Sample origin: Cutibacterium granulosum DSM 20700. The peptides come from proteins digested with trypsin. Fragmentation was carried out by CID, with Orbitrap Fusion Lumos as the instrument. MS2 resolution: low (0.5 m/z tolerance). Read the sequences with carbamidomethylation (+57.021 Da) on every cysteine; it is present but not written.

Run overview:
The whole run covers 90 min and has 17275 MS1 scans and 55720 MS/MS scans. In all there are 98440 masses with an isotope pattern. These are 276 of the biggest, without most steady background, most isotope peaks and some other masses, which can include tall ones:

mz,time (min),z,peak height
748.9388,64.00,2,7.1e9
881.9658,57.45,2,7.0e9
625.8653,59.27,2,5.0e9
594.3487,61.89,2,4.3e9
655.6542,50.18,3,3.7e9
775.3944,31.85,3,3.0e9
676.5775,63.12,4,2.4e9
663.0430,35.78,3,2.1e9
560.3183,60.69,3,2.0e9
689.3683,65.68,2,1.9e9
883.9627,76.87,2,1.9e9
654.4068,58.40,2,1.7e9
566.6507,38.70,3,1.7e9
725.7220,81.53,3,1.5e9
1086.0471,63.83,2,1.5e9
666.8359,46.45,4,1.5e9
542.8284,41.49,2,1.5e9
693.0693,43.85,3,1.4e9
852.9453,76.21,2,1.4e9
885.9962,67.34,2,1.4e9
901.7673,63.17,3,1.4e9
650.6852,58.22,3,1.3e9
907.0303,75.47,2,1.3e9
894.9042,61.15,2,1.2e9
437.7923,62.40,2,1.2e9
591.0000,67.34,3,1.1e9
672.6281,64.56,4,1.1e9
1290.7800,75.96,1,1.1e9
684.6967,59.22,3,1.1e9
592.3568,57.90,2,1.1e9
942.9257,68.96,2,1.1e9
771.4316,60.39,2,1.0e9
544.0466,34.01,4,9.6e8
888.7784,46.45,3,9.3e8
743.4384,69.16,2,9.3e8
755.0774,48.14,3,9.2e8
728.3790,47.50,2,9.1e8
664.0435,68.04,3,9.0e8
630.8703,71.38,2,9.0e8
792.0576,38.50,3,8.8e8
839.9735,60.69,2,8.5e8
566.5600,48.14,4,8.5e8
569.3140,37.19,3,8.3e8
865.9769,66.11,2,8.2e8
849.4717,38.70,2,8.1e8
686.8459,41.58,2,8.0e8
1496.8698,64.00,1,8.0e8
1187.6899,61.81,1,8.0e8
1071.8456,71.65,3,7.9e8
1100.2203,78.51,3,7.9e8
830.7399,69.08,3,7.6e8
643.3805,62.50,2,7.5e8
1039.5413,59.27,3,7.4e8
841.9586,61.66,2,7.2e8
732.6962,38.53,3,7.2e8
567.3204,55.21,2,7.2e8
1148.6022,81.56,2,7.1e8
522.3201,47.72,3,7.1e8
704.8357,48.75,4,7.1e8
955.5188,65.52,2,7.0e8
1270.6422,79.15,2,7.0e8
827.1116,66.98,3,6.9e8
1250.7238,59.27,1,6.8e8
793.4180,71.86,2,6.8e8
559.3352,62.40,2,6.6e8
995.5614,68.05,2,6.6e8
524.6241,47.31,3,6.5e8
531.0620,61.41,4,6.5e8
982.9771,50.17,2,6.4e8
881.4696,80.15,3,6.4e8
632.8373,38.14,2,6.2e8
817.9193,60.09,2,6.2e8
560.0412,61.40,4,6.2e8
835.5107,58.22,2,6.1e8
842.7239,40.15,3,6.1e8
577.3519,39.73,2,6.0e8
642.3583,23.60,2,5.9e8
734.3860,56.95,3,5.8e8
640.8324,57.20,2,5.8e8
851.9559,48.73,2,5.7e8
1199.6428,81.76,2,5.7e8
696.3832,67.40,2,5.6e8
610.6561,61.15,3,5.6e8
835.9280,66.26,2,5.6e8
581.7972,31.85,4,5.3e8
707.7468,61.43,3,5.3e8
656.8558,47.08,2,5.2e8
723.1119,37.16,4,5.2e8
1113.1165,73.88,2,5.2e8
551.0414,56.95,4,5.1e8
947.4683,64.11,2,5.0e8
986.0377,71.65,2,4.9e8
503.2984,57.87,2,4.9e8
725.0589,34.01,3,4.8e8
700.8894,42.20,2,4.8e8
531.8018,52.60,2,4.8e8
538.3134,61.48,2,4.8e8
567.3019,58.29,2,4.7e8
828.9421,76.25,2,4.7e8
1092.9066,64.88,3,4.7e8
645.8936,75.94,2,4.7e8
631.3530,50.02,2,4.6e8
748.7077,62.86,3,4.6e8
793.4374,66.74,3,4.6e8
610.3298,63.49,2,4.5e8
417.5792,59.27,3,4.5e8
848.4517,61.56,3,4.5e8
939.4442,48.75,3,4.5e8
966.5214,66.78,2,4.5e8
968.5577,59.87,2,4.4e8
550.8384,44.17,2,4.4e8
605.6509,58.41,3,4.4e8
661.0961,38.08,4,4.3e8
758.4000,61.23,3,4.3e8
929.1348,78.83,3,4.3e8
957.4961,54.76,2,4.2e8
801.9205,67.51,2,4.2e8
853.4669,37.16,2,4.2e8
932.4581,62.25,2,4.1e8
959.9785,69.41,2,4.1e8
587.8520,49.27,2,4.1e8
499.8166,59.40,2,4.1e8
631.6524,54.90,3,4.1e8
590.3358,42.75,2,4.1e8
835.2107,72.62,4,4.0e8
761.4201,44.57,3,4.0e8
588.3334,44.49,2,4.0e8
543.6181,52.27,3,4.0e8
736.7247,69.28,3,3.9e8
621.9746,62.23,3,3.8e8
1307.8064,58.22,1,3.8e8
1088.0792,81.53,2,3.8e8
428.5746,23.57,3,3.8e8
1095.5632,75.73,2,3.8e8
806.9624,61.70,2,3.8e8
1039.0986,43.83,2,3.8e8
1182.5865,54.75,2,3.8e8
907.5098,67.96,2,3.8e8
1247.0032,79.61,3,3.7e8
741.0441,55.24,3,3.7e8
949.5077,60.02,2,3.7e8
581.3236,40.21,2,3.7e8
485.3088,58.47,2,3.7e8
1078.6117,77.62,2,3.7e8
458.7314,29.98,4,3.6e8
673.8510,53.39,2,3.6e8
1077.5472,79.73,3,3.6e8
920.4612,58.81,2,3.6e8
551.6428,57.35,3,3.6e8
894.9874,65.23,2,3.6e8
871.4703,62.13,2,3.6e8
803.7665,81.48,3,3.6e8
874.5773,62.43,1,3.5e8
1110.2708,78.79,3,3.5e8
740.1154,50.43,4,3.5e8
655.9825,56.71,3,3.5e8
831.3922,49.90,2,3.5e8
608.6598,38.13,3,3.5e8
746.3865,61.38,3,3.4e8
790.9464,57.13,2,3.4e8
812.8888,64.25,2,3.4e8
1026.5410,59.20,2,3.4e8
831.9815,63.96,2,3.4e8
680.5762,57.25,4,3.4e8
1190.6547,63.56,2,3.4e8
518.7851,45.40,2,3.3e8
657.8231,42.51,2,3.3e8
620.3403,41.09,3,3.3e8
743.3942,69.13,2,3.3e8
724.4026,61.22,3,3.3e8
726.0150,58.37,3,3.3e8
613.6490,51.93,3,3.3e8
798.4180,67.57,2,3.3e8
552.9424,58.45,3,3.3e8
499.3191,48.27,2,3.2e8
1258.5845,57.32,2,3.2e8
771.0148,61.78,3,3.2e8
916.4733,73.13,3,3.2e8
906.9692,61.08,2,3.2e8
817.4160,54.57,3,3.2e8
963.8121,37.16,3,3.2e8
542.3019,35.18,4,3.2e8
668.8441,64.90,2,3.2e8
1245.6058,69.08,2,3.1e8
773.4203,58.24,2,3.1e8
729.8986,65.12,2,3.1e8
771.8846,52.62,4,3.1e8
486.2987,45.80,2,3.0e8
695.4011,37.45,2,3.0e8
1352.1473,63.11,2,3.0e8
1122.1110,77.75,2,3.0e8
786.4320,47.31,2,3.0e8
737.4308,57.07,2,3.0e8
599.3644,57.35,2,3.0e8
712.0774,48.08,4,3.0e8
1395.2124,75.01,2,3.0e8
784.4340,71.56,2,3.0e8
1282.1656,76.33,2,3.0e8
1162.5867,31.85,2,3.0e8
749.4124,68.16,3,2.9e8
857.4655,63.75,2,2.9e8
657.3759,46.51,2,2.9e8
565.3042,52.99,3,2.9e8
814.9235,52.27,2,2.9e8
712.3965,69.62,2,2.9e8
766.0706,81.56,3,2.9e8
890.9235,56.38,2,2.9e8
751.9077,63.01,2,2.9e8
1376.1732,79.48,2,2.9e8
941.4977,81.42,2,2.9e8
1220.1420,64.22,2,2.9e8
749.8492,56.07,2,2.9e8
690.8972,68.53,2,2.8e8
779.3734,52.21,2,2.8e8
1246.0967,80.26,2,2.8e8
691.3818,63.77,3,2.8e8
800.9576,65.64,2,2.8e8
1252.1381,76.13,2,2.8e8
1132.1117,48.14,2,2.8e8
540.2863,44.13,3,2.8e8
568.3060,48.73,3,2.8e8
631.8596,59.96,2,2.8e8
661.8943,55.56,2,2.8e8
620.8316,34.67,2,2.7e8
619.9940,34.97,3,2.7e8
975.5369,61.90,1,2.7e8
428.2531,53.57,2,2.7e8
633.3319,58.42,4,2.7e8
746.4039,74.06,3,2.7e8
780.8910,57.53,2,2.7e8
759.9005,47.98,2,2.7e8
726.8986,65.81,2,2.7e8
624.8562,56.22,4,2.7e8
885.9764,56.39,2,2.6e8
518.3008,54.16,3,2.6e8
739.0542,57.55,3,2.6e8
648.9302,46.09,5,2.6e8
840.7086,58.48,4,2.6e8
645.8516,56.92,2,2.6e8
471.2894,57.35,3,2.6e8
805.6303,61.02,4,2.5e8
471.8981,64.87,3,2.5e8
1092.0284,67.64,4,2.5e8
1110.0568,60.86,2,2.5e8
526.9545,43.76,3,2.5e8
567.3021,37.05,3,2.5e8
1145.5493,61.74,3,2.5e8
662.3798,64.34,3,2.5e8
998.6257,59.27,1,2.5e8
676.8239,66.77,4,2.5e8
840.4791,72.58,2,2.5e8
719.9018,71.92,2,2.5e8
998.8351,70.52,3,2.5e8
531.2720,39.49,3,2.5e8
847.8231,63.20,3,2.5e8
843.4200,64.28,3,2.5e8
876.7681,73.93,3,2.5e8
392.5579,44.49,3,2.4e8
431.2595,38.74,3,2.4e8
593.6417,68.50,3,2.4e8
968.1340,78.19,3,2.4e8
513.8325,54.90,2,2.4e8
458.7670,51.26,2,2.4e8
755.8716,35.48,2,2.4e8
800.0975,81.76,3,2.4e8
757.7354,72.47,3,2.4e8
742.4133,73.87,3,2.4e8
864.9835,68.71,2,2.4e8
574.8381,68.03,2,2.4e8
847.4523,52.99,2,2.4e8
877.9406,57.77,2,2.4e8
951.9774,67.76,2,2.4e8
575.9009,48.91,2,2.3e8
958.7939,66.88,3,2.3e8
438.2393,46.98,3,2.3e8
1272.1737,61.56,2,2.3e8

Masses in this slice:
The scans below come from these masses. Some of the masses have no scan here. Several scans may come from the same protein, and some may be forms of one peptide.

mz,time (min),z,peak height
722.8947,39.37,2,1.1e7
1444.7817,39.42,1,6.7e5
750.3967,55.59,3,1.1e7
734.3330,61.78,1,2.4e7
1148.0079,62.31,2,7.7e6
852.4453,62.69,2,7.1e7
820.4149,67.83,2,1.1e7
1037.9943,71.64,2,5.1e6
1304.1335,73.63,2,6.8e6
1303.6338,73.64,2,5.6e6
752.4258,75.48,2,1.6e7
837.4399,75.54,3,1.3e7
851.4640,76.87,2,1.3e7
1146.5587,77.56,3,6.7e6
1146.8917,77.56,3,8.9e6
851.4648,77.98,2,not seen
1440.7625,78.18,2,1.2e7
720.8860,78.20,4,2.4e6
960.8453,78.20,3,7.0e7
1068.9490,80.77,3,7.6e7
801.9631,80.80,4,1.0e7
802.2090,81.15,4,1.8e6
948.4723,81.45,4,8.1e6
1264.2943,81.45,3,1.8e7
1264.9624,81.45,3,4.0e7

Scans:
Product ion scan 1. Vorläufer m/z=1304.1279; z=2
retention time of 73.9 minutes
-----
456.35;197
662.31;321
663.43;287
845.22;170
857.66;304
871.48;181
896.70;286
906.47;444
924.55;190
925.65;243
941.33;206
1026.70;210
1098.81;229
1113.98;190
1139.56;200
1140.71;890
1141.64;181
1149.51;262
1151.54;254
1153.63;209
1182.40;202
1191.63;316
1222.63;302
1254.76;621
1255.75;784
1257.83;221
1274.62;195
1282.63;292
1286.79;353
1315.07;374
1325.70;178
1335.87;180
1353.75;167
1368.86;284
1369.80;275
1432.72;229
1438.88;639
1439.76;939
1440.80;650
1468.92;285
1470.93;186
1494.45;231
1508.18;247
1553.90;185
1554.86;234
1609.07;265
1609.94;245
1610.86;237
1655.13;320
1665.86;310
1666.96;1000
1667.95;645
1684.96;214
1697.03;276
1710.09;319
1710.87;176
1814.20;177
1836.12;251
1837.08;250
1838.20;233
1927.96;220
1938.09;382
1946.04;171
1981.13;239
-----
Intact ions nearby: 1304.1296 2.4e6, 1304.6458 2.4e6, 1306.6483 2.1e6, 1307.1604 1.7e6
Assignments: y5 = 662.31, y10 = 1139.56, y11 +D = 1254.76, y13 +AI = 1438.88, y15 +GI = 1609.07, y16 +G = 1665.86, y18 +GI = 1836.12, y22(2+) = 1098.81, y23(2+) +T = 1149.51, b14 = 1353.75, b15 +D = 1468.92, b20 = 1946.04, b9-NH3 = 925.65, b12-H2O = 1151.54, b13-H2O = 1222.63, b14-H2O = 1335.87, b20-H2O = 1927.96, a17 = 1554.86, y7 or b9-H2O = 924.55, y15 13C = 1609.94, y18 13C = 1837.08
Call: FYTGN[+0.9840]STGIGGIAIDGGTFDWTVTR
Confidence in the match: low, 40%
Runners-up: something else (low, 60%)
Source protein: O-acetylhomoserine aminocarboxypropyltransferase (L860_07210, A0A9X5LTG9), if the peptide is right

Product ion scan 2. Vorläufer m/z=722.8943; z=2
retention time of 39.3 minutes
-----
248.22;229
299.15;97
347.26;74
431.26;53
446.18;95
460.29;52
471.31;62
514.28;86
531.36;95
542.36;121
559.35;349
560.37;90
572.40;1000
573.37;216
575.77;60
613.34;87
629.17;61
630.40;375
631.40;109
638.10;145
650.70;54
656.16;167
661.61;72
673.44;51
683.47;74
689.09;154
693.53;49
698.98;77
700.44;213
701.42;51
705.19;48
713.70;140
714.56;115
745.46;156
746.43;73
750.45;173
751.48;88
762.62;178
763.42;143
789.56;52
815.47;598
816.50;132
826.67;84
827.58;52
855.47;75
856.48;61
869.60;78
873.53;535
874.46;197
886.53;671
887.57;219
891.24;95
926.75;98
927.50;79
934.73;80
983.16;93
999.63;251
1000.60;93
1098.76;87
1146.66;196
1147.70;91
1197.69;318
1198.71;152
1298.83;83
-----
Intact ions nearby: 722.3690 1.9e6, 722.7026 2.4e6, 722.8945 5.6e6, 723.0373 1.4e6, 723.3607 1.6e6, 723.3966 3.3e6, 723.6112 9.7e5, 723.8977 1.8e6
Assignments: y2 +TK = 248.22, y3 +V = 347.26, y5 +PQ = 572.40, y6 +Q = 700.44, y7 +D = 815.47, y8 +A = 886.53, y9 +L = 999.63, y10 +F = 1146.66, y11(2+) +Q = 638.10, y12(2+) +A = 673.44, b3 +VAQ = 299.15, b4 +F = 446.18, b5 +L = 559.35, b6 +A = 630.40, b7 +D = 745.46, b8 +Q = 873.53, b11 +PQV = 1197.69, b12 +T = 1298.83, y6-NH3 = 683.47, y8-NH3 = 869.60, b5-NH3 = 542.36, b6-NH3 = 613.34, b8-H2O = 855.47, a5 = 531.36, b5 13C = 560.37, y5 13C = 573.37, b6 13C = 631.40, y6 13C = 701.42, b7 13C = 746.43, y7 13C = 816.50, b8 13C = 874.46, y8 13C = 887.57, y9 13C = 1000.60, y10 13C = 1147.70, b11 13C = 1198.71
Call: VAQFLADQPQVTK
Confidence in the match: very high, 99%
Source protein: O-acetylhomoserine aminocarboxypropyltransferase (L860_07210, A0A9X5LTG9)

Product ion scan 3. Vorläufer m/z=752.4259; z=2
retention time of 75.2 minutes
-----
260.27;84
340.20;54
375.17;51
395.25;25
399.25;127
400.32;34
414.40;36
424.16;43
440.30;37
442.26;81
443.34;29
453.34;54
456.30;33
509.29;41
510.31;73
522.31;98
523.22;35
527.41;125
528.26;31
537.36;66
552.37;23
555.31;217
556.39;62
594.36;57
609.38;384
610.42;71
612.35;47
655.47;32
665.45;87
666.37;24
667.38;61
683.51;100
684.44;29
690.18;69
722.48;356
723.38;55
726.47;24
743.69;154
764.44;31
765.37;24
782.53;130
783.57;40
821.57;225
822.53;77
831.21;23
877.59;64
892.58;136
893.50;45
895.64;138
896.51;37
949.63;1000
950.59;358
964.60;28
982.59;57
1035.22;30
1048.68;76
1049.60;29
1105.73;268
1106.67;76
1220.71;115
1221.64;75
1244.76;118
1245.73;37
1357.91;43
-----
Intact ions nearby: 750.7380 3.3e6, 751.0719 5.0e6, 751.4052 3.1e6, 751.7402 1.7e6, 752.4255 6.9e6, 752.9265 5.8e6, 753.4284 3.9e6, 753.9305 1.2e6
Assignments: y2 +IK = 260.27, y3 +D = 375.17, y4 +F = 522.31, y5 +S = 609.38, y6 +L = 722.48, y7 +V = 821.57, y8 +A = 892.58, y9 +G = 949.63, y10 +V = 1048.68, y11 +G = 1105.73, y12 +D = 1220.71, b4 = 399.25, b5 +G = 456.30, b6 +V = 555.31, b7 +G = 612.35, b8 +A = 683.51, b9 +V = 782.53, b10 +L = 895.64, b11 +S = 982.59, b13 +FD = 1244.76, b14 +I = 1357.91, b6-H2O = 537.36, b7-H2O = 594.36, b8-H2O = 665.45, b9-H2O = 764.44, b10-H2O = 877.59, b11-H2O = 964.60, a6 = 527.41, a8 = 655.47, precursor-H2O(2+) = 743.69, b4 13C = 400.32, y4 13C = 523.22, b6 13C = 556.39, y5 13C = 610.42, b8-H2O 13C = 666.37, b8 13C = 684.44, y6 13C = 723.38, b9 13C = 783.57, y7 13C = 822.53, y8 13C = 893.50, b10 13C = 896.51, y9 13C = 950.59, y10 13C = 1049.60, y11 13C = 1106.67, y12 13C = 1221.64, b13 13C = 1245.73
Call: LGLDGVGAVLSFDIK
Confidence in the match: very high, 99%
Source protein: O-acetylhomoserine aminocarboxypropyltransferase (L860_07210, A0A9X5LTG9)

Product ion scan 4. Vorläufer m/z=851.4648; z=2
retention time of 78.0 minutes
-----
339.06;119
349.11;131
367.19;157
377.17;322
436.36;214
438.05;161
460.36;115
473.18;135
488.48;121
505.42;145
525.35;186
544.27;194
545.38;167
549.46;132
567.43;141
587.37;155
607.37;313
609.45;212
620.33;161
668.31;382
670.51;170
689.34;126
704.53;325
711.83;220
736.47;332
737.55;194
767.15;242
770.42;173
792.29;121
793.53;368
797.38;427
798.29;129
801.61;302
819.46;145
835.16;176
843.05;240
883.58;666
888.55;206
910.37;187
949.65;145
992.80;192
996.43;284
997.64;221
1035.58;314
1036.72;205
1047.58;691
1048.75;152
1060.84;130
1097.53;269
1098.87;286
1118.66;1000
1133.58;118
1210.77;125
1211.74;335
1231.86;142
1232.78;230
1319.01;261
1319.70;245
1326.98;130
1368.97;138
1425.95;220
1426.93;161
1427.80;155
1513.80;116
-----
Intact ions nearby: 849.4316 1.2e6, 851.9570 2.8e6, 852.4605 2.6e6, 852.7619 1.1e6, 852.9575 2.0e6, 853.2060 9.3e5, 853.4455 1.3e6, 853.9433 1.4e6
Assignments: y4 = 460.36, y5 +F = 607.37, y6 +E = 736.47, y7 +F = 883.58, y8 +L = 996.43, y9 +T = 1097.53, y9(2+) = 549.46, y10 +L = 1210.77, y12 +GT = 1368.97, y13 +G = 1425.95, b8 = 819.46, b6-H2O = 587.37, b8-H2O = 801.61, y6 13C = 737.55, y13 13C = 1426.93
Call: LYGGTLTLFEFTLAR
Confidence in the match: very high, 99%
Source protein: O-acetylhomoserine aminocarboxypropyltransferase (L860_07210, A0A9X5LTG9)

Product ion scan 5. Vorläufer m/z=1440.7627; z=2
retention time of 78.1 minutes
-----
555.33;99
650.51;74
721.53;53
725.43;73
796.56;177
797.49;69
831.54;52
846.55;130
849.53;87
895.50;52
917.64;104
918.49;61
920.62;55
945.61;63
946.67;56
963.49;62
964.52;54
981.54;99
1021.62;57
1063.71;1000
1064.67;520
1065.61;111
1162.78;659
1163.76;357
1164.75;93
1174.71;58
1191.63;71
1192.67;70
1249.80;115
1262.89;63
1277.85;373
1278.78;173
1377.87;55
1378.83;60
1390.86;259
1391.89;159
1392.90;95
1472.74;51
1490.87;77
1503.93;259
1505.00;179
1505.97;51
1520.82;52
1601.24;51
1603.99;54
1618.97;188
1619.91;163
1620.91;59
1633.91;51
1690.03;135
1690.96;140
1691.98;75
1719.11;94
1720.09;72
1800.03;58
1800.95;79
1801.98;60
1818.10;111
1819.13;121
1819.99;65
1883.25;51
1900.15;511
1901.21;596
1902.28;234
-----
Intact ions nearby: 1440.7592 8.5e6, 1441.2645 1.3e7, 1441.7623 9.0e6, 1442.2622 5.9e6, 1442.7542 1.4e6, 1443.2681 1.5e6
Assignments: y5 = 555.33, y7 +AV = 725.43, y9 +VA = 895.50, y11 +PA = 1063.71, y12 +V = 1162.78, y13 +D = 1277.85, y14 +L = 1390.86, y15 +I = 1503.93, y16 +D = 1618.97, y17 +A = 1690.03, y19 +PL = 1900.15, b9 = 981.54, b11 +PL = 1191.63, b12 +A = 1262.89, b13 +D = 1377.87, b14 +I = 1490.87, b15 +L = 1603.99, b16 +D = 1719.11, b17 +V = 1818.10, y19-NH3 = 1883.25, b8-H2O = 849.53, b9-H2O = 963.49, b11-NH3 = 1174.71, b14-H2O = 1472.74, b17-H2O = 1800.03, b17-NH3 = 1800.95, y8 or b7 = 796.56, y11 13C = 1064.67, y12 13C = 1163.76, y13 13C = 1278.78, b13 13C = 1378.83, y14 13C = 1391.89, y15 13C = 1505.00, y16 13C = 1619.91, y17 13C = 1690.96, b16 13C = 1720.09, b17-NH3 13C = 1801.98, b17 13C = 1819.13, y19 13C = 1901.21
Call: LFFAESTANPLADILDVPAVAAVAHEAK
Confidence in the match: high, 90%
Source protein: O-acetylhomoserine aminocarboxypropyltransferase (L860_07210, A0A9X5LTG9)

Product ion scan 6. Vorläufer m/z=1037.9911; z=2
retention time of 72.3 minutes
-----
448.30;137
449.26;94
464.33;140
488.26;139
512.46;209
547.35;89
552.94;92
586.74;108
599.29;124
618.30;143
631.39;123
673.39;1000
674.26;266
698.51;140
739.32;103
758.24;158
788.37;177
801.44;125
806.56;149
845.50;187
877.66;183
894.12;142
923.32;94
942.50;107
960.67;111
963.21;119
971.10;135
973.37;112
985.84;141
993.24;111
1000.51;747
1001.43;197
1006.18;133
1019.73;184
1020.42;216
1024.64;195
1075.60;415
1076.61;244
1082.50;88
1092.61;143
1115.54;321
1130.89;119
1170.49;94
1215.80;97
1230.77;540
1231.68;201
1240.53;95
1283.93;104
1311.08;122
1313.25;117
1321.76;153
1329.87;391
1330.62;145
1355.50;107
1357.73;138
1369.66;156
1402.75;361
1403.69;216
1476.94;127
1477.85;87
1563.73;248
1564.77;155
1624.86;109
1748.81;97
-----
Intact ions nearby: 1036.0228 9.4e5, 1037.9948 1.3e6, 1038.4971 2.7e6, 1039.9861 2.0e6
Assignments: y3 +SWR = 448.30, y5 +PQ = 673.39, y6 +D = 788.37, y8 +PD = 1000.51, y9 +D = 1115.54, y10 +D = 1230.77, y11 +V = 1329.87, y13 +SF = 1563.73, b5 = 512.46, b6 +S = 599.29, b8 +FV = 845.50, b9 +D = 960.67, b10 +D = 1075.60, b13 +PDD = 1402.75, b9-H2O = 942.50, y5 13C = 674.26, y8 13C = 1001.43, b10 13C = 1076.61, y10 13C = 1231.68, b13 13C = 1403.69, y13 13C = 1564.77
Call: LGIEVSFVDDPDDPQSWR
Confidence in the match: very high, 99%
Source protein: O-acetylhomoserine aminocarboxypropyltransferase (L860_07210, A0A9X5LTG9)

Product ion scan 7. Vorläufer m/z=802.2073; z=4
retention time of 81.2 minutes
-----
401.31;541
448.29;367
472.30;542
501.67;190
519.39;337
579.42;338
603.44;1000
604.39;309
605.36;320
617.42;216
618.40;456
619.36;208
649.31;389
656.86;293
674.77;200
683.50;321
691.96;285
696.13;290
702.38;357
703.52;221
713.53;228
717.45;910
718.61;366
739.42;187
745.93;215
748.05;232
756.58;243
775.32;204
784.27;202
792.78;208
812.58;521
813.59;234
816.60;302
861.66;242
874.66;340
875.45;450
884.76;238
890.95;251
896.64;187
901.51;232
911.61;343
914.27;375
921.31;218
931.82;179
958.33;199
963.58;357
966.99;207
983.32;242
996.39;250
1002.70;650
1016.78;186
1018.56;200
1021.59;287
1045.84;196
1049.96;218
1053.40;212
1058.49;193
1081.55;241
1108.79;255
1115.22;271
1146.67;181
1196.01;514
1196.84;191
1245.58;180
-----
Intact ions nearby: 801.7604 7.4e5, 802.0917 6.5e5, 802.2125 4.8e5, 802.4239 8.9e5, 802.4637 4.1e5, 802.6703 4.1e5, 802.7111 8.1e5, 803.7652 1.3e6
Assignments: y4 = 448.29, y5 +A = 519.39, y6 +V = 618.40, y7 +V = 717.45, y8 +V = 816.60, y10 +AD = 1002.70, y15(2+) = 756.58, y17(2+) +IR = 890.95, y19(2+) +AL = 983.32, y20(2+) +A = 1018.56, y24(3+) = 812.58, b17(2+) = 896.64, b23(2+) = 1196.01, b14(2+) or y21(3+) = 713.53, y6 13C = 619.36, y7 13C = 718.61
Call: VPFVVDN[+0.9840]TVPTAALIRPLELGADVVVASLTK
Confidence in the match: moderate, 80%
Runners-up: something else (very low, 20%)
Source protein: O-acetylhomoserine aminocarboxypropyltransferase (L860_07210, A0A9X5LTG9), if the peptide is right

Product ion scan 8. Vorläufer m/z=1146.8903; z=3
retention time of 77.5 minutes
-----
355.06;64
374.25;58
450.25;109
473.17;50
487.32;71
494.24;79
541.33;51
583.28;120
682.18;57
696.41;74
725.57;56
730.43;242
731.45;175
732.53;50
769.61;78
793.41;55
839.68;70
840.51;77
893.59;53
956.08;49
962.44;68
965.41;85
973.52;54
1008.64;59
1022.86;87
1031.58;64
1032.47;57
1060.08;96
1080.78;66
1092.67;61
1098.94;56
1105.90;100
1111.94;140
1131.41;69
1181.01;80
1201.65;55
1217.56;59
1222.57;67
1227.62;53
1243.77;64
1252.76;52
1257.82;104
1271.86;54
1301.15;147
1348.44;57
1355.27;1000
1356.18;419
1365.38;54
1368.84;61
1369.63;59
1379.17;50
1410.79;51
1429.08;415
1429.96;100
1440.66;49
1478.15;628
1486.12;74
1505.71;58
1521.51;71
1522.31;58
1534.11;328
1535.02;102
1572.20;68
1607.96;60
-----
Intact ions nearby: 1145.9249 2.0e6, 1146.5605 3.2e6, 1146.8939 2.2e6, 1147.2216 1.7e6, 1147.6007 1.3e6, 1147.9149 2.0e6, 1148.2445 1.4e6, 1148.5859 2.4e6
Assignments: y4 = 450.25, y10 = 1008.64, y21(2+) = 1111.94, y26(2+) = 1355.27, y27(2+) +F = 1429.08, y29(2+) +PI = 1534.11, y29(3+) = 1022.86, b5 = 583.28, b6 +F = 730.43, b9 +PGF = 1031.58, b11 +AN[+0.9840] = 1217.56, b24(2+) = 1301.15
Call: DEQPIFPGFAN[+0.9840]PDPTYHGIVYAGLGEMAFGVK
Confidence in the match: moderate, 75%
Runners-up: something else (very low, 25%)
Source protein: O-acetylhomoserine aminocarboxypropyltransferase (L860_07210, A0A9X5LTG9), if the peptide is right

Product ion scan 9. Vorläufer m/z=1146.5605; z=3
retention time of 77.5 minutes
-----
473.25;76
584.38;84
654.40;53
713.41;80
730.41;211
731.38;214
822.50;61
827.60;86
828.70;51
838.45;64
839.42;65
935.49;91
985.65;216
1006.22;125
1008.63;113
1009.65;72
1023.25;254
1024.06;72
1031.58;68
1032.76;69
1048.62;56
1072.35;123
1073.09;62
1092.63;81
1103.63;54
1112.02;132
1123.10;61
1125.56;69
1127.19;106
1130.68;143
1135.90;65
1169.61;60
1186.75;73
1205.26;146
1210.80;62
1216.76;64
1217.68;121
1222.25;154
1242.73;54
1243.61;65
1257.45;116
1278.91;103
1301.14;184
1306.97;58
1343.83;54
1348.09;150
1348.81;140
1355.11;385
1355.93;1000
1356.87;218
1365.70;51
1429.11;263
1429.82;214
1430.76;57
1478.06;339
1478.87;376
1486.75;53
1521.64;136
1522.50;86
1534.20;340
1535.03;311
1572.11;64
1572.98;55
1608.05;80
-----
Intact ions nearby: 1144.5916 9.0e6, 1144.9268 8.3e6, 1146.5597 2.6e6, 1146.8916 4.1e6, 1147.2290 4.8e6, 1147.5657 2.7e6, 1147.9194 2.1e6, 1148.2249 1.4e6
Assignments: y8 = 838.45, y10 +GL = 1008.63, y12 +YA = 1242.73, y21(2+) = 1112.02, y26(2+) = 1355.11, b6 = 730.41, b7 +P = 827.60, b9 +GF = 1031.58, b11 +AN = 1216.76, b6-NH3 = 713.41, b7 13C = 828.70, y10 13C = 1009.65
Call: DEQPIFPGFANPDPTYHGIVYAGLGEMAFGVK
Confidence in the match: low, 60%
Runners-up: something else (low, 40%)
Source protein: O-acetylhomoserine aminocarboxypropyltransferase (L860_07210, A0A9X5LTG9), if the peptide is right

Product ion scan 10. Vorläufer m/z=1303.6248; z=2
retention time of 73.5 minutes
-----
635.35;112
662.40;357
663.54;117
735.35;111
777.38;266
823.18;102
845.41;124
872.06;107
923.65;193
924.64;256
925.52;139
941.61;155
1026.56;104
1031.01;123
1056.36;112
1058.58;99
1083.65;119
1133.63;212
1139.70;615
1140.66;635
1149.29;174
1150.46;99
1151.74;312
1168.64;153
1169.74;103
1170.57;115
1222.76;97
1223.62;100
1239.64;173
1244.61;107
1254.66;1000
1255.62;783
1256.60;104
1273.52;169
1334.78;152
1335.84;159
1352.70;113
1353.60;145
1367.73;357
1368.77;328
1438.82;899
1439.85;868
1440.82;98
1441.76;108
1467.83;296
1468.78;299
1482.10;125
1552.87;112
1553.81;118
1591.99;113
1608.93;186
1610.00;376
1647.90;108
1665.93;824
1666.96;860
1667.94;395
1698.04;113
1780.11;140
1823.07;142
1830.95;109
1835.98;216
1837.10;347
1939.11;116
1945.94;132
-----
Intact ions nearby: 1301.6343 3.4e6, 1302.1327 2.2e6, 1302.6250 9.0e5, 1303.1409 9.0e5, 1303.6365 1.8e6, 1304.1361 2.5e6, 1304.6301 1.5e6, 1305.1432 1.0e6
Assignments: y5 = 662.40, y6 +D = 777.38, y7 +F = 924.64, y10 +GGT = 1139.70, y11 +D = 1254.66, y12 +I = 1367.73, y13 +A = 1438.82, y15 +GI = 1608.93, y16 +G = 1665.93, y18 +GI = 1835.98, b9 = 941.61, b12 +GGI = 1168.64, b13 +A = 1239.64, b14 +I = 1352.70, b15 +D = 1467.83, y16-H2O = 1647.90, b9-H2O = 923.65, b14-H2O = 1334.78, b14-NH3 = 1335.84, a17 = 1553.81, y5 13C = 663.54, y7 13C = 925.52, b12 13C = 1169.74, y11 13C = 1255.62, y12 13C = 1368.77, y13 13C = 1439.85, b15 13C = 1468.78, y16 13C = 1666.96
Call: FYTGNSTGIGGIAIDGGTFDWTVTR
Confidence in the match: high, 90%
Source protein: O-acetylhomoserine aminocarboxypropyltransferase (L860_07210, A0A9X5LTG9)

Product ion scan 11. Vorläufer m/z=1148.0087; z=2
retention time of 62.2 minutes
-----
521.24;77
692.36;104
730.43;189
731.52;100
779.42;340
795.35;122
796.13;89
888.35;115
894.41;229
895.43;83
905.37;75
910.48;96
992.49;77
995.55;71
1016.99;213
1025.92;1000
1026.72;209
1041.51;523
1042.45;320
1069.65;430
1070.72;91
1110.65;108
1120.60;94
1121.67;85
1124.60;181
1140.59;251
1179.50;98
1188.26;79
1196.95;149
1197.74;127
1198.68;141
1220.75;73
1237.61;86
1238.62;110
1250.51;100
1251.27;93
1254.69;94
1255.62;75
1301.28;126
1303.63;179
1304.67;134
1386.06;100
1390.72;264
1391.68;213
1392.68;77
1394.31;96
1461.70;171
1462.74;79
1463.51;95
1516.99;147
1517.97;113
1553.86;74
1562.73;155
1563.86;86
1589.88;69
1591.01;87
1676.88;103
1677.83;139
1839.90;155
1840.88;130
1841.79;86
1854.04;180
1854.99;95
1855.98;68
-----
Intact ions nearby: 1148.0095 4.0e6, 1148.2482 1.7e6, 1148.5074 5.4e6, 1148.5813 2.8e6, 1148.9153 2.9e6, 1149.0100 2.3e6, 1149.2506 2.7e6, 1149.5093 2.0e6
Assignments: y6 = 692.36, y7 +S = 779.42, y8 +D = 894.41, y9 +F = 1041.51, y10 +V = 1140.59, y11 +Y = 1303.63, y12 +S = 1390.72, y13 +A = 1461.70, y14 +T = 1562.73, y15 +N = 1676.88, y16 +Y = 1839.90, y18(2+) +PI = 1025.92, b8 = 905.37, b9 +S = 992.49, b11 +YV = 1254.69, b11-NH3 = 1237.61, y8 13C = 895.43, y9 13C = 1042.45, b11 13C = 1255.62, y11 13C = 1304.67, y12 13C = 1391.68, y13 13C = 1462.74, y14 13C = 1563.86, y16 13C = 1840.88
Call: NMPIYNTASYVFDSCENAAK
Confidence in the match: very high, 99%
Source protein: O-acetylhomoserine aminocarboxypropyltransferase (L860_07210, A0A9X5LTG9)

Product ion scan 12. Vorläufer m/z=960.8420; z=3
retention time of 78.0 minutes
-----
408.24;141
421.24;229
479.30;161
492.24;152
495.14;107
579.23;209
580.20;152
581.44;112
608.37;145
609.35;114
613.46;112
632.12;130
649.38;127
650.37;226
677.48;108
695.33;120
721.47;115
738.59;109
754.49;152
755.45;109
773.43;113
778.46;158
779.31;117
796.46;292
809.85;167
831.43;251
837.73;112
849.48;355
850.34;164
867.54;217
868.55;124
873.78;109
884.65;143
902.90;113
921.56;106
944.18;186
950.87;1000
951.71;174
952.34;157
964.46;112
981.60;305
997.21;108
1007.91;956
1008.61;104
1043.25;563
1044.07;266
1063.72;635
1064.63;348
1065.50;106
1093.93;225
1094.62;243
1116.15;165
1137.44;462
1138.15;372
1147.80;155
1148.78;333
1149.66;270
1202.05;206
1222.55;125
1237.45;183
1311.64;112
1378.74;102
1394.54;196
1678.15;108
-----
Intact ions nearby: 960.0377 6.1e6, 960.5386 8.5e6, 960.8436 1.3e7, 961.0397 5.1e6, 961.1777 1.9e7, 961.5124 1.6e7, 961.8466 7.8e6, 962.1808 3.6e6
Assignments: y11 = 1063.72, y19(2+) = 950.87, y20(2+) +N = 1007.91, y22(2+) +TA = 1093.93, y23(2+) +S = 1137.44, y24(2+) +E = 1202.05, y25(2+) +A = 1237.45, b3 +LFF = 408.24, b4 +A = 479.30, b5 +E = 608.37, b8 +STA = 867.54, b9 +N = 981.60, b6-H2O = 677.48, b8-H2O = 849.48, b7-H2O or y8-H2O = 778.46, b7 or y8 = 796.46, b20(2+) or y21(2+) = 1043.25, b8-H2O 13C = 850.34, b8 13C = 868.55, y11 13C = 1064.63
Call: LFFAESTANPLADILDVPAVAAVAHEAK
Confidence in the match: high, 90%
Source protein: O-acetylhomoserine aminocarboxypropyltransferase (L860_07210, A0A9X5LTG9)

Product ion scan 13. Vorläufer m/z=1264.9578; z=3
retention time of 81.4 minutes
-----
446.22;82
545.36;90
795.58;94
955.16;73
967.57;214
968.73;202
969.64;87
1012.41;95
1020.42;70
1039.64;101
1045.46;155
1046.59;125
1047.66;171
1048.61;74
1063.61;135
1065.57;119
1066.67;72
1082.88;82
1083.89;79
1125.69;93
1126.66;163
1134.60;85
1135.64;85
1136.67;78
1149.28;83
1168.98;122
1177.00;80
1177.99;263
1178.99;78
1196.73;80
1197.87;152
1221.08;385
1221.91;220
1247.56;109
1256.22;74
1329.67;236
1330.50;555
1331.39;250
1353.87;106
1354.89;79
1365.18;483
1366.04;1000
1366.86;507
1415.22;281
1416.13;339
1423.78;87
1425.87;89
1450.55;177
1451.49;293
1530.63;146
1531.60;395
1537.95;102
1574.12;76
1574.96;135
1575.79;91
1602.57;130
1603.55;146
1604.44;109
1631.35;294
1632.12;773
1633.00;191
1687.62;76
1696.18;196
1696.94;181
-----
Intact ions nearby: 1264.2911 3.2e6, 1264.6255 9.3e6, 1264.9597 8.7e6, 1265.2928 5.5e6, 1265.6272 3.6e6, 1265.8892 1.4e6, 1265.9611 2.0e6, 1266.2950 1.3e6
Assignments: y4 = 446.22, y5 +V = 545.36, y7 +HI = 795.58, y9 +GD = 967.57, y11 +SA = 1125.69, y12 +A = 1196.73, y15 +LN[+0.9840]L = 1537.95, y20(2+) = 1012.41, y21(2+) +A = 1047.66, y22(2+) +A = 1082.88, y24(2+) +GM = 1177.00, y26(2+) +AS = 1256.22, y27(2+) +F = 1329.67, y28(2+) +A = 1365.18, y29(2+) +V = 1415.22, y30(2+) +A = 1450.55, y31(2+) +C = 1530.63, y32(2+) +S = 1574.12, y33(2+) +G = 1602.57, b11 = 1063.61, b12 +A = 1134.60, b11-H2O = 1045.46, y25(2+) or y38(3+) = 1221.08, b11-H2O 13C = 1046.59
Call: MASLEGGSCAVAFASGMAAITATVLN[+0.9840]LASAGDHIVSSPR via the M+1 peak
Confidence in the match: high, 90%
Source protein: O-acetylhomoserine aminocarboxypropyltransferase (L860_07210, A0A9X5LTG9)

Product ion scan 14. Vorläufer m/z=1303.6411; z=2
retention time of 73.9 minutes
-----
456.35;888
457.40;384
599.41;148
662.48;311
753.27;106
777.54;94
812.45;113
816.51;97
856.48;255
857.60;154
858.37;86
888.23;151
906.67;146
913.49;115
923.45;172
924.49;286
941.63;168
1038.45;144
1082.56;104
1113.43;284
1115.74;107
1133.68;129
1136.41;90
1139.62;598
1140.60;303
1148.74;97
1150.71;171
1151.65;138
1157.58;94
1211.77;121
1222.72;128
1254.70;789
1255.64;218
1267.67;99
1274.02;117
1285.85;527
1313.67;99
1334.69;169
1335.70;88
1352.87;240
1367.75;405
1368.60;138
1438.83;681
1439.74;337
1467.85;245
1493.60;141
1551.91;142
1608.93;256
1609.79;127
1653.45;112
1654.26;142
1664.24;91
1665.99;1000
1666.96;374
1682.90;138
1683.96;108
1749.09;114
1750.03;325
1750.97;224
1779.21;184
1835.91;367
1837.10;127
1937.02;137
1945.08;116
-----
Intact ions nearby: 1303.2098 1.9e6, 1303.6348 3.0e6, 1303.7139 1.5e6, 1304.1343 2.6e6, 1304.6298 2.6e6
Same precursor as scan 10 and at about the same time. Shared peaks include that scan's y6, y10, y11, y12, y13, y15, y16 and y18.
Assignments: y5 = 662.48, y6 +D = 777.54, y9 +GTF = 1082.56, y10 +G = 1139.62, y11 +D = 1254.70, y12 +I = 1367.75, y13 +A = 1438.83, y14 +I = 1551.91, y15 +G = 1608.93, y16 +G = 1665.99, y18 +GI = 1835.91, y19 +T = 1937.02, y23(2+) = 1148.74, b9 = 941.63, b14 = 1352.87, b15 +D = 1467.85, b18 +GGT = 1682.90, b20 +FD = 1945.08, b9-H2O = 923.45, b12-H2O = 1150.71, b13-NH3 = 1222.72, a9 = 913.49, b9-NH3 or y7 = 924.49, y10 13C = 1140.60, y11 13C = 1255.64, y12 13C = 1368.60, y13 13C = 1439.74, y15 13C = 1609.79, y16 13C = 1666.96, b18 13C = 1683.96, y18 13C = 1837.10
Call: FYTGNSTGIGGIAIDGGTFDWTVTR
Confidence in the match: high, 90%
Source protein: O-acetylhomoserine aminocarboxypropyltransferase (L860_07210, A0A9X5LTG9)

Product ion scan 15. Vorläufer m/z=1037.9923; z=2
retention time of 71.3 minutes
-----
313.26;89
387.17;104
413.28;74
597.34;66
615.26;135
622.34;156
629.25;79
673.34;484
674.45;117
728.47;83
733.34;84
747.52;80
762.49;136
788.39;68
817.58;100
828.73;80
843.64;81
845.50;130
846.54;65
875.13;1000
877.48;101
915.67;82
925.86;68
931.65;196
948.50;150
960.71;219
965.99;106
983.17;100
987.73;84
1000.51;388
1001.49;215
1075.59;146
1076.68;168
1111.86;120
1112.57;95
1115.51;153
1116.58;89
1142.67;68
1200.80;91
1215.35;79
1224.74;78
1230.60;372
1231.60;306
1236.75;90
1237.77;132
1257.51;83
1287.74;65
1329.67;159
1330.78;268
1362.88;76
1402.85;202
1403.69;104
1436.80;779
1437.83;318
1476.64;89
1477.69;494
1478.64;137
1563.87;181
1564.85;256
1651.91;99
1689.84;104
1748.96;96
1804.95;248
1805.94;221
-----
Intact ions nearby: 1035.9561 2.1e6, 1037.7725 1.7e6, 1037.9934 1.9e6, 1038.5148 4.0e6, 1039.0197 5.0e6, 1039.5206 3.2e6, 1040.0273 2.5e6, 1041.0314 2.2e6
The same precursor as scan 6. Recurring here: scan 6's b13, y5, y6, y8, y9, y10, y11 and y13.
Assignments: y5 = 673.34, y6 +D = 788.39, y8 +PD = 1000.51, y9 +D = 1115.51, y10 +D = 1230.60, y11 +V = 1329.67, y12 +F = 1476.64, y13 +S = 1563.87, b4 = 413.28, b8 = 845.50, b9 +D = 960.71, b10 +D = 1075.59, b12 +PD = 1287.74, b13 +D = 1402.85, b7-H2O = 728.47, a8 = 817.58, y5 13C = 674.45, b8 13C = 846.54, y8 13C = 1001.49, y9 13C = 1116.58, y10 13C = 1231.60, b13 13C = 1403.69
Call: LGIEVSFVDDPDDPQSWR
Confidence in the match: very high, 99%
Source protein: O-acetylhomoserine aminocarboxypropyltransferase (L860_07210, A0A9X5LTG9)

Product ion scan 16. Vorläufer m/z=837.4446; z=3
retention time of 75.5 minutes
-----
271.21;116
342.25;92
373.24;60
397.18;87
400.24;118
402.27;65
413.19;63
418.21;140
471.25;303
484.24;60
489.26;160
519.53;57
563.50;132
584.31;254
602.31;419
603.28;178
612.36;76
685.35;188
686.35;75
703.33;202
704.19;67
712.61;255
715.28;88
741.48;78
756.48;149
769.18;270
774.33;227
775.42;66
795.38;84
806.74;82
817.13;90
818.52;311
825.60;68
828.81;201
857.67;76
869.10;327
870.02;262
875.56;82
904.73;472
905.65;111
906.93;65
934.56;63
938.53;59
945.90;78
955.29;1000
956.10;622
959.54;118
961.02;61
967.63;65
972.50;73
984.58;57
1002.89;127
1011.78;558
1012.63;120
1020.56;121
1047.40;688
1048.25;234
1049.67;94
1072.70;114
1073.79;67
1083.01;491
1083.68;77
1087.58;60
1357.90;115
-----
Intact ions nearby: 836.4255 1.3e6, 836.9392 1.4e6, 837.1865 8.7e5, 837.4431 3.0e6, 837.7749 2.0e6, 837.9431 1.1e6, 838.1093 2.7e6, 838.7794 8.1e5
Assignments: y7 = 795.38, y9 +GD = 967.63, y9(2+) = 484.24, y11(2+) +SA = 563.50, y14(2+) +NLA = 712.61, y15(2+) +L = 769.18, y16(2+) +V = 818.52, y17(2+) +T = 869.10, y18(2+) +A = 904.73, y19(2+) +T = 955.29, y20(2+) +I = 1011.78, y21(2+) +A = 1047.40, y22(2+) +A = 1083.01, b5 = 418.21, b6 +A = 489.26, b7 +I = 602.31, b8 +T = 703.33, b9 +A = 774.33, b10 +T = 875.56, b12 +VL = 1087.58, y3-NH3 = 342.25, y10-H2O = 1020.56, b5-H2O = 400.24, b6-H2O = 471.25, b7-H2O = 584.31, b8-H2O = 685.35, b9-H2O = 756.48, b7 13C = 603.28, b8-H2O 13C = 686.35, b8 13C = 704.19, b9 13C = 775.42
Call: ASGMAAITATVLNLASAGDHIVSSPR
Confidence in the match: very high, 99%
Source protein: O-acetylhomoserine aminocarboxypropyltransferase (L860_07210, A0A9X5LTG9)

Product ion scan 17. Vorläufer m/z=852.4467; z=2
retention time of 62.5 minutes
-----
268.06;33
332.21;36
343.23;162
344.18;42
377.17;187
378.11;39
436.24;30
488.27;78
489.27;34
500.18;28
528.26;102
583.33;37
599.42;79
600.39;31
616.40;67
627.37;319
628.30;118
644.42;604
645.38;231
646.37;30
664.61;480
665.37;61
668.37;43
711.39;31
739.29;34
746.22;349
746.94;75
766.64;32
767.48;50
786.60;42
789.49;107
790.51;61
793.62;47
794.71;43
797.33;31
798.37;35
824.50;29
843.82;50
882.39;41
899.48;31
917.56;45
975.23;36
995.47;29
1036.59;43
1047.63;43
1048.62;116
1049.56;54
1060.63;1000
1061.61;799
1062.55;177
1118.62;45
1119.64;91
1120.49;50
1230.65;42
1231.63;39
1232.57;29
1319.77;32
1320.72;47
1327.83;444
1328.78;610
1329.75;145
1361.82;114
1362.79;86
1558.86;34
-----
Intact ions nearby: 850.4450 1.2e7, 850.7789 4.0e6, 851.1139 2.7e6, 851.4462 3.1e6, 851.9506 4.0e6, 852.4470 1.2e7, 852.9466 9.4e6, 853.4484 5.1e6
Assignments: y3 +PVK = 343.23, y6 +PWY = 789.49, y9 +PSS = 1060.63, y11 +GL = 1230.65, y12 +P = 1327.83, y12(2+) = 664.61, y13(2+) +Y = 746.22, b3 +VNY = 377.17, b6 +PGL = 644.42, b12 = 1361.82, y4-H2O = 488.27, b6-NH3 = 627.37, b10-NH3 = 995.47, a6 = 616.40, b3 13C = 378.11, b6-NH3 13C = 628.30, b6 13C = 645.38, y6 13C = 790.51, y9 13C = 1061.61, y11 13C = 1231.63, b12 13C = 1362.79
Call: VNYPGLPSSPWYPVK
Confidence in the match: high, 90%
Source protein: O-acetylhomoserine aminocarboxypropyltransferase (L860_07210, A0A9X5LTG9)

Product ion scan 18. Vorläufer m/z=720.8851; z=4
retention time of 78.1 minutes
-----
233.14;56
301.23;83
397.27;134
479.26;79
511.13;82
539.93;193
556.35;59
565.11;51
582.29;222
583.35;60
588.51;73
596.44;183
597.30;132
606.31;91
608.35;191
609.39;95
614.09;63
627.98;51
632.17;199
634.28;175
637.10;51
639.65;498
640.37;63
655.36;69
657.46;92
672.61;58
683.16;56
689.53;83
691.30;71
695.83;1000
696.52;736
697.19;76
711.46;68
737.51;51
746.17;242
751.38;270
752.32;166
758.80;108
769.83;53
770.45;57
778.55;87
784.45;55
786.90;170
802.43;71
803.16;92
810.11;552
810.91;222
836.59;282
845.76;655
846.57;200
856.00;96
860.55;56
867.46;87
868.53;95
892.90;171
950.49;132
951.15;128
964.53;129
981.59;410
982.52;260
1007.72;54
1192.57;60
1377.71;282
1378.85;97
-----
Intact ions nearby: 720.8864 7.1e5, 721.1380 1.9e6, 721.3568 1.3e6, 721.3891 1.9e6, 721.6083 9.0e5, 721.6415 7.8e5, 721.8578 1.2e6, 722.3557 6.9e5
The same neutral mass as scan 12, in a different charge state and at about the same time. Shared peaks include that scan's b4, b5, b8, b9, y19(2+) and y20(2+).
Assignments: y13(2+) = 639.65, y16(2+) +DIL = 810.11, y17(2+) +A = 845.76, y19(2+) +PL = 950.49, y19(3+) = 634.28, y20(2+) +N = 1007.72, y23(3+) +STA = 758.80, b4 = 479.26, b5 +E = 608.35, b8 +STA = 867.46, b9 +N = 981.59, b13 = 1377.71, b13(2+) = 689.53, b14(2+) +I = 746.17, b15(2+) +L = 802.43, y17-H2O(2+) = 836.59, b9-NH3 = 964.53, a2 = 233.14, y14(2+) or y21(3+) = 695.83, y8-H2O or b7-H2O = 778.55, b5 13C = 609.39, b9 13C = 982.52, b13 13C = 1378.85
Call: LFFAESTANPLADILDVPAVAAVAHEAK
Confidence in the match: high, 90%
Source protein: O-acetylhomoserine aminocarboxypropyltransferase (L860_07210, A0A9X5LTG9)

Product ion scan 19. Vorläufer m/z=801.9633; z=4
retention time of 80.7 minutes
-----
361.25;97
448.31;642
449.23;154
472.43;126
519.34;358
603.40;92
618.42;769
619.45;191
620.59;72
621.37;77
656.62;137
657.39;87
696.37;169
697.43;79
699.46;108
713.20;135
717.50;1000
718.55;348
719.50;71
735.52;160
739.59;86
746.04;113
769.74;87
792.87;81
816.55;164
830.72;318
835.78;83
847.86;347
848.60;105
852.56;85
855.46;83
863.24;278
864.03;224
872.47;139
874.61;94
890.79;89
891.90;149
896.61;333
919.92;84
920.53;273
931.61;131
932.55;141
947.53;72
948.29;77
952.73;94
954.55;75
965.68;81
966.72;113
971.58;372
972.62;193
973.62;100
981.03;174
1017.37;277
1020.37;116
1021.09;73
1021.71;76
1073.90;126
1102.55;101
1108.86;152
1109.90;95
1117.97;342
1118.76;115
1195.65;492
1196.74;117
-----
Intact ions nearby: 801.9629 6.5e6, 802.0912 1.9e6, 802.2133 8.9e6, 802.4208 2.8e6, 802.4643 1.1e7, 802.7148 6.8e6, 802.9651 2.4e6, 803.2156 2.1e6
Assignments: y3 +LTK = 361.25, y4 +S = 448.31, y5 +A = 519.34, y6 +V = 618.42, y7 +V = 717.50, y8 +V = 816.55, y9 +D = 931.61, y18(2+) = 947.53, y22(2+) = 1117.97, b8 = 872.47, b9 +V = 971.58, b15(2+) = 769.74, b16(2+) +R = 847.86, b18(2+) +PL = 952.73, b19(2+) +E = 1017.37, b20(2+) +L = 1073.90, b23(2+) +GAD = 1195.65, y7-H2O = 699.46, y22-H2O(2+) = 1108.86, b8-NH3 = 855.46, y4 13C = 449.23, y6 13C = 619.45, y7 13C = 718.55, b9 13C = 972.62
Call: VPFVVDNTVPTAALIRPLELGADVVVASLTK
Confidence in the match: very high, 99%
Source protein: O-acetylhomoserine aminocarboxypropyltransferase (L860_07210, A0A9X5LTG9)

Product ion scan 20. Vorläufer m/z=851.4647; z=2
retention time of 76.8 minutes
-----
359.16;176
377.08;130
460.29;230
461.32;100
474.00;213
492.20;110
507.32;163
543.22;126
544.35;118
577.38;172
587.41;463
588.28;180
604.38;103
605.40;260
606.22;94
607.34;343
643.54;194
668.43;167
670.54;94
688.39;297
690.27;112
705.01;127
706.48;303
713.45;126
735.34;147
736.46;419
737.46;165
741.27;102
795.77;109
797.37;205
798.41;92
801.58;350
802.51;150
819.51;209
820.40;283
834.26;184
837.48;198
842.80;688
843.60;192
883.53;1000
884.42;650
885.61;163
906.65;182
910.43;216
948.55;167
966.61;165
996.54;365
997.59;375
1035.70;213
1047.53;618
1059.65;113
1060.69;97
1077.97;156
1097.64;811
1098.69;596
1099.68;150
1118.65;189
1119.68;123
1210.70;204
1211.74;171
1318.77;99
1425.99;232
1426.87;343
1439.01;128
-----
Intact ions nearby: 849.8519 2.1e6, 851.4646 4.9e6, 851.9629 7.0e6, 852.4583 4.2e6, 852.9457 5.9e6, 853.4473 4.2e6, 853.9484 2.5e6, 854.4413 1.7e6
The same precursor as scan 4. Shared peaks include that scan's b8, y4, y5, y6, y7, y8, y9 and y10.
Assignments: y3 +LAR = 359.16, y4 +T = 460.29, y5 +F = 607.34, y6 +E = 736.46, y7 +F = 883.53, y8 +L = 996.54, y9 +T = 1097.64, y10 +L = 1210.70, y13(2+) +GGT = 713.45, b5 = 492.20, b6 +L = 605.40, b7 +T = 706.48, b8 +L = 819.51, b9 +F = 966.61, b6-H2O = 587.41, b7-H2O = 688.39, b8-H2O = 801.58, b9-H2O = 948.55, a6 = 577.38, precursor-H2O(2+) = 842.80, b6-H2O 13C = 588.28, b6 13C = 606.22, y6 13C = 737.46, b8-H2O 13C = 802.51, y7 13C = 884.42, y9 13C = 1098.69, y10 13C = 1211.74
Call: LYGGTLTLFEFTLAR
Confidence in the match: very high, 99%
Source protein: O-acetylhomoserine aminocarboxypropyltransferase (L860_07210, A0A9X5LTG9)

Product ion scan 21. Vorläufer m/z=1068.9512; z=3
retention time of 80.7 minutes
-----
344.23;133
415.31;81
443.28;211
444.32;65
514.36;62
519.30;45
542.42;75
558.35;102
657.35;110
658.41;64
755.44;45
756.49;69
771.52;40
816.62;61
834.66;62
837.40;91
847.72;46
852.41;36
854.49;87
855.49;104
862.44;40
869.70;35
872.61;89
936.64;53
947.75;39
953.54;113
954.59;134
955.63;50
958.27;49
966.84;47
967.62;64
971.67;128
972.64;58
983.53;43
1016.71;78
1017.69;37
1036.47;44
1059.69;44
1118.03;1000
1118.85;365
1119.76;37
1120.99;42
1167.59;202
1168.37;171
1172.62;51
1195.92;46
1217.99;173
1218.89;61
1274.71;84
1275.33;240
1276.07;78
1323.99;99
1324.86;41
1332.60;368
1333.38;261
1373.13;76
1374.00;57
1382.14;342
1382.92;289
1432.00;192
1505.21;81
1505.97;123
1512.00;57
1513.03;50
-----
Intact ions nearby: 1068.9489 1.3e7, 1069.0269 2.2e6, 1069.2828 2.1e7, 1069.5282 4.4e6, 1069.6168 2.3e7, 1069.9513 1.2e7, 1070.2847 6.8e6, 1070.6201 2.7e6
Same neutral mass as scan 19, in a different charge state and at about the same time. The peaks in common include that scan's b8, b9, b16(2+), y5, y8, y18(2+) and y22(2+).
Assignments: y5 = 519.30, y8 +VVV = 816.62, y11 +GAD = 1059.69, y12 +L = 1172.62, y15 +PLE = 1512.00, y15(2+) = 756.49, y16(2+) +R = 834.66, y18(2+) +LI = 947.75, y22(2+) = 1118.03, y23(2+) +V = 1167.59, y24(2+) +T = 1217.99, y25(2+) +N = 1274.71, y26(2+) +D = 1332.60, y27(2+) +V = 1382.14, y29(2+) +FV = 1505.21, b3 +VPF = 344.23, b4 +V = 443.28, b5 +V = 542.42, b6 +D = 657.35, b7 +N = 771.52, b8 +T = 872.61, b9 +V = 971.67, b16(2+) = 847.72, b8-H2O = 854.49, b8-NH3 = 855.49, b9-H2O = 953.54, a4 = 415.31, a5 = 514.36, y28(3+) or b9-NH3 = 954.59, b4 13C = 444.32, b9 13C = 972.64, y15 13C = 1513.03
Call: VPFVVDNTVPTAALIRPLELGADVVVASLTK
Confidence in the match: very high, 99%
Source protein: O-acetylhomoserine aminocarboxypropyltransferase (L860_07210, A0A9X5LTG9)

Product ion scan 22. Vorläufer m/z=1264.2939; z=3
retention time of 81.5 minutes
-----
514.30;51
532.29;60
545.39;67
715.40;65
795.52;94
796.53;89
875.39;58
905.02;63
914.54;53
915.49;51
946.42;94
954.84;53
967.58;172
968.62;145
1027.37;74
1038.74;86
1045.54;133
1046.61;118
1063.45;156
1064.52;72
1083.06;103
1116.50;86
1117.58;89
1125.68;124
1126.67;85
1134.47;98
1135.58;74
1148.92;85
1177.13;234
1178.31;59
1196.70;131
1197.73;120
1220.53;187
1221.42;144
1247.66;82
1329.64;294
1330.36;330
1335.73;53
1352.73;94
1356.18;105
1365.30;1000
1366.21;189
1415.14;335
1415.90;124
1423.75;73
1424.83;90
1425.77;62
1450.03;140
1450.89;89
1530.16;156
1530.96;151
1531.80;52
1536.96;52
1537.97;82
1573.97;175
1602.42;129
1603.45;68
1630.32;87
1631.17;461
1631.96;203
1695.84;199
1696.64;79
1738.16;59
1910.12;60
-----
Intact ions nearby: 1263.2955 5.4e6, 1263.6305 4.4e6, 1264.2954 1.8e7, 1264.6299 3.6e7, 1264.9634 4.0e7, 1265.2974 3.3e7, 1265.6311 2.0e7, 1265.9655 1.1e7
Against scan 16, the neutral mass is about 1280.55 Da heavier. The peaks in common include that scan's y7, y9 and y22(2+).
Assignments: y5 = 545.39, y7 +HI = 795.52, y9 +GD = 967.58, y10 +A = 1038.74, y11 +S = 1125.68, y12 +A = 1196.70, y14 +NL = 1423.75, y15 +L = 1536.96, y22(2+) = 1083.06, y25(2+) +SGM = 1220.53, y27(2+) +FA = 1329.64, y30(2+) +AVA = 1450.03, y31(2+) +C = 1530.16, y34(2+) +GGS = 1630.32, b5 = 532.29, b11 = 1063.45, b12 +A = 1134.47, b14 +FA = 1352.73, b5-H2O = 514.30, b8-H2O = 715.40, b9-H2O = 875.39, b11-H2O = 1045.54, b12-H2O = 1116.50, b10-H2O or y19-H2O(2+) = 946.42, b11 13C = 1064.52, y11 13C = 1126.67, b12 13C = 1135.58, y12 13C = 1197.73
Call: MASLEGGSCAVAFASGMAAITATVLNLASAGDHIVSSPR
Confidence in the match: high, 90%
Source protein: O-acetylhomoserine aminocarboxypropyltransferase (L860_07210, A0A9X5LTG9)

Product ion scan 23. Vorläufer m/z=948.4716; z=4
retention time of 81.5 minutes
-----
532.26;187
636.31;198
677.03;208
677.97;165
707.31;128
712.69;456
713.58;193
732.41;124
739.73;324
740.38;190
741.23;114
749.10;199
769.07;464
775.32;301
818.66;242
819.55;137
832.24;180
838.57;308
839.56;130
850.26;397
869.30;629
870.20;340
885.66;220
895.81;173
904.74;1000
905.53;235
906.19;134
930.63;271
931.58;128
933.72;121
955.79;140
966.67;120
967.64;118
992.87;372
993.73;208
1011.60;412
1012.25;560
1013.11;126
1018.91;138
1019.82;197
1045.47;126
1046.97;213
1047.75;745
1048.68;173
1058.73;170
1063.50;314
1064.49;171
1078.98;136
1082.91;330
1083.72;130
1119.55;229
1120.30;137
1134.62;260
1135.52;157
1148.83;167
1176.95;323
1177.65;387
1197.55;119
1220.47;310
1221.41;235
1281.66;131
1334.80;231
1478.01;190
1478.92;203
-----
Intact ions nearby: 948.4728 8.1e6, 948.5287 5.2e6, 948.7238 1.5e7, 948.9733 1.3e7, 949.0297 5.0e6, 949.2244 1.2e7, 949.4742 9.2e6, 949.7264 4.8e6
The same neutral mass as scan 22, at another charge and at about the same time. Shared peaks include scan 22's b5, b11, b12, y22(2+) and y25(2+).
Assignments: y14(2+) = 712.69, y15(2+) +L = 769.07, y16(2+) +V = 818.66, y17(2+) +T = 869.30, y20(2+) +ITA = 1011.60, y21(2+) +A = 1046.97, y22(2+) +A = 1082.91, y24(2+) +GM = 1176.95, y25(2+) +S = 1220.47, b5 = 532.26, b11 = 1063.50, b12 +A = 1134.62, b13 +F = 1281.66, b19(2+) = 885.66, b21(2+) +IT = 992.87, b23(2+) +AT = 1078.98, b11-H2O = 1045.47, b11 13C = 1064.49, b12 13C = 1135.52
Call: MASLEGGSCAVAFASGMAAITATVLNLASAGDHIVSSPR
Confidence in the match: high, 90%
Source protein: O-acetylhomoserine aminocarboxypropyltransferase (L860_07210, A0A9X5LTG9)

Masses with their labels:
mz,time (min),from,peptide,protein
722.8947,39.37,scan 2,VAQFLADQPQVTK,O-acetylhomoserine aminocarboxypropyltransferase (A0A9X5LTG9)
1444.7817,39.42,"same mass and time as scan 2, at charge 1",VAQFLADQPQVTK,O-acetylhomoserine aminocarboxypropyltransferase (A0A9X5LTG9)
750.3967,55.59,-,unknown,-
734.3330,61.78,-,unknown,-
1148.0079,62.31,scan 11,NMPIYNTASYVFDSCENAAK,O-acetylhomoserine aminocarboxypropyltransferase (A0A9X5LTG9)
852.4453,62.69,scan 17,VNYPGLPSSPWYPVK,O-acetylhomoserine aminocarboxypropyltransferase (A0A9X5LTG9)
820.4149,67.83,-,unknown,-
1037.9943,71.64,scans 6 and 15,LGIEVSFVDDPDDPQSWR,O-acetylhomoserine aminocarboxypropyltransferase (A0A9X5LTG9)
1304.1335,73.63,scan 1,FYTGN[+0.9840]STGIGGIAIDGGTFDWTVTR (only a guess),"O-acetylhomoserine aminocarboxypropyltransferase (A0A9X5LTG9), if the peptide is right"
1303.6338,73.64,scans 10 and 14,FYTGNSTGIGGIAIDGGTFDWTVTR,O-acetylhomoserine aminocarboxypropyltransferase (A0A9X5LTG9)
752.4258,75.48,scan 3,LGLDGVGAVLSFDIK,O-acetylhomoserine aminocarboxypropyltransferase (A0A9X5LTG9)
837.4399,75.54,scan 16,ASGMAAITATVLNLASAGDHIVSSPR,O-acetylhomoserine aminocarboxypropyltransferase (A0A9X5LTG9)
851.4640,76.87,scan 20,LYGGTLTLFEFTLAR,O-acetylhomoserine aminocarboxypropyltransferase (A0A9X5LTG9)
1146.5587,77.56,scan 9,DEQPIFPGFANPDPTYHGIVYAGLGEMAFGVK (uncertain),"O-acetylhomoserine aminocarboxypropyltransferase (A0A9X5LTG9), if the peptide is right"
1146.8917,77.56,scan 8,DEQPIFPGFAN[+0.9840]PDPTYHGIVYAGLGEMAFGVK (uncertain),"O-acetylhomoserine aminocarboxypropyltransferase (A0A9X5LTG9), if the peptide is right"
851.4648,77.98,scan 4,LYGGTLTLFEFTLAR,O-acetylhomoserine aminocarboxypropyltransferase (A0A9X5LTG9)
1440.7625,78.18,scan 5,LFFAESTANPLADILDVPAVAAVAHEAK,O-acetylhomoserine aminocarboxypropyltransferase (A0A9X5LTG9)
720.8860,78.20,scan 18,LFFAESTANPLADILDVPAVAAVAHEAK,O-acetylhomoserine aminocarboxypropyltransferase (A0A9X5LTG9)
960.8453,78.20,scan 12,LFFAESTANPLADILDVPAVAAVAHEAK,O-acetylhomoserine aminocarboxypropyltransferase (A0A9X5LTG9)
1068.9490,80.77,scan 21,VPFVVDNTVPTAALIRPLELGADVVVASLTK,O-acetylhomoserine aminocarboxypropyltransferase (A0A9X5LTG9)
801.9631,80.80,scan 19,VPFVVDNTVPTAALIRPLELGADVVVASLTK,O-acetylhomoserine aminocarboxypropyltransferase (A0A9X5LTG9)
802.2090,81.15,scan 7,VPFVVDN[+0.9840]TVPTAALIRPLELGADVVVASLTK (uncertain),"O-acetylhomoserine aminocarboxypropyltransferase (A0A9X5LTG9), if the peptide is right"
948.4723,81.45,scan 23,MASLEGGSCAVAFASGMAAITATVLNLASAGDHIVSSPR,O-acetylhomoserine aminocarboxypropyltransferase (A0A9X5LTG9)
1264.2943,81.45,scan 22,MASLEGGSCAVAFASGMAAITATVLNLASAGDHIVSSPR,O-acetylhomoserine aminocarboxypropyltransferase (A0A9X5LTG9)
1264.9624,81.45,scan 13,MASLEGGSCAVAFASGMAAITATVLN[+0.9840]LASAGDHIVSSPR via the M+1 peak,O-acetylhomoserine aminocarboxypropyltransferase (A0A9X5LTG9)

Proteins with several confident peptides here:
- Scans 2, 3, 4, 5, 6, 10, 11, 12, 13, 14, 15, 16, 17, 18, 19, 20, 21, 22 and 23: 11 peptides of O-acetylhomoserine aminocarboxypropyltransferase (L860_07210, A0A9X5LTG9). These scans cover residues 33-52, 78-149, 158-241, 315-342 and 345-359 of its 440 residues. Scans 1, 7, 8 and 9 may belong here too.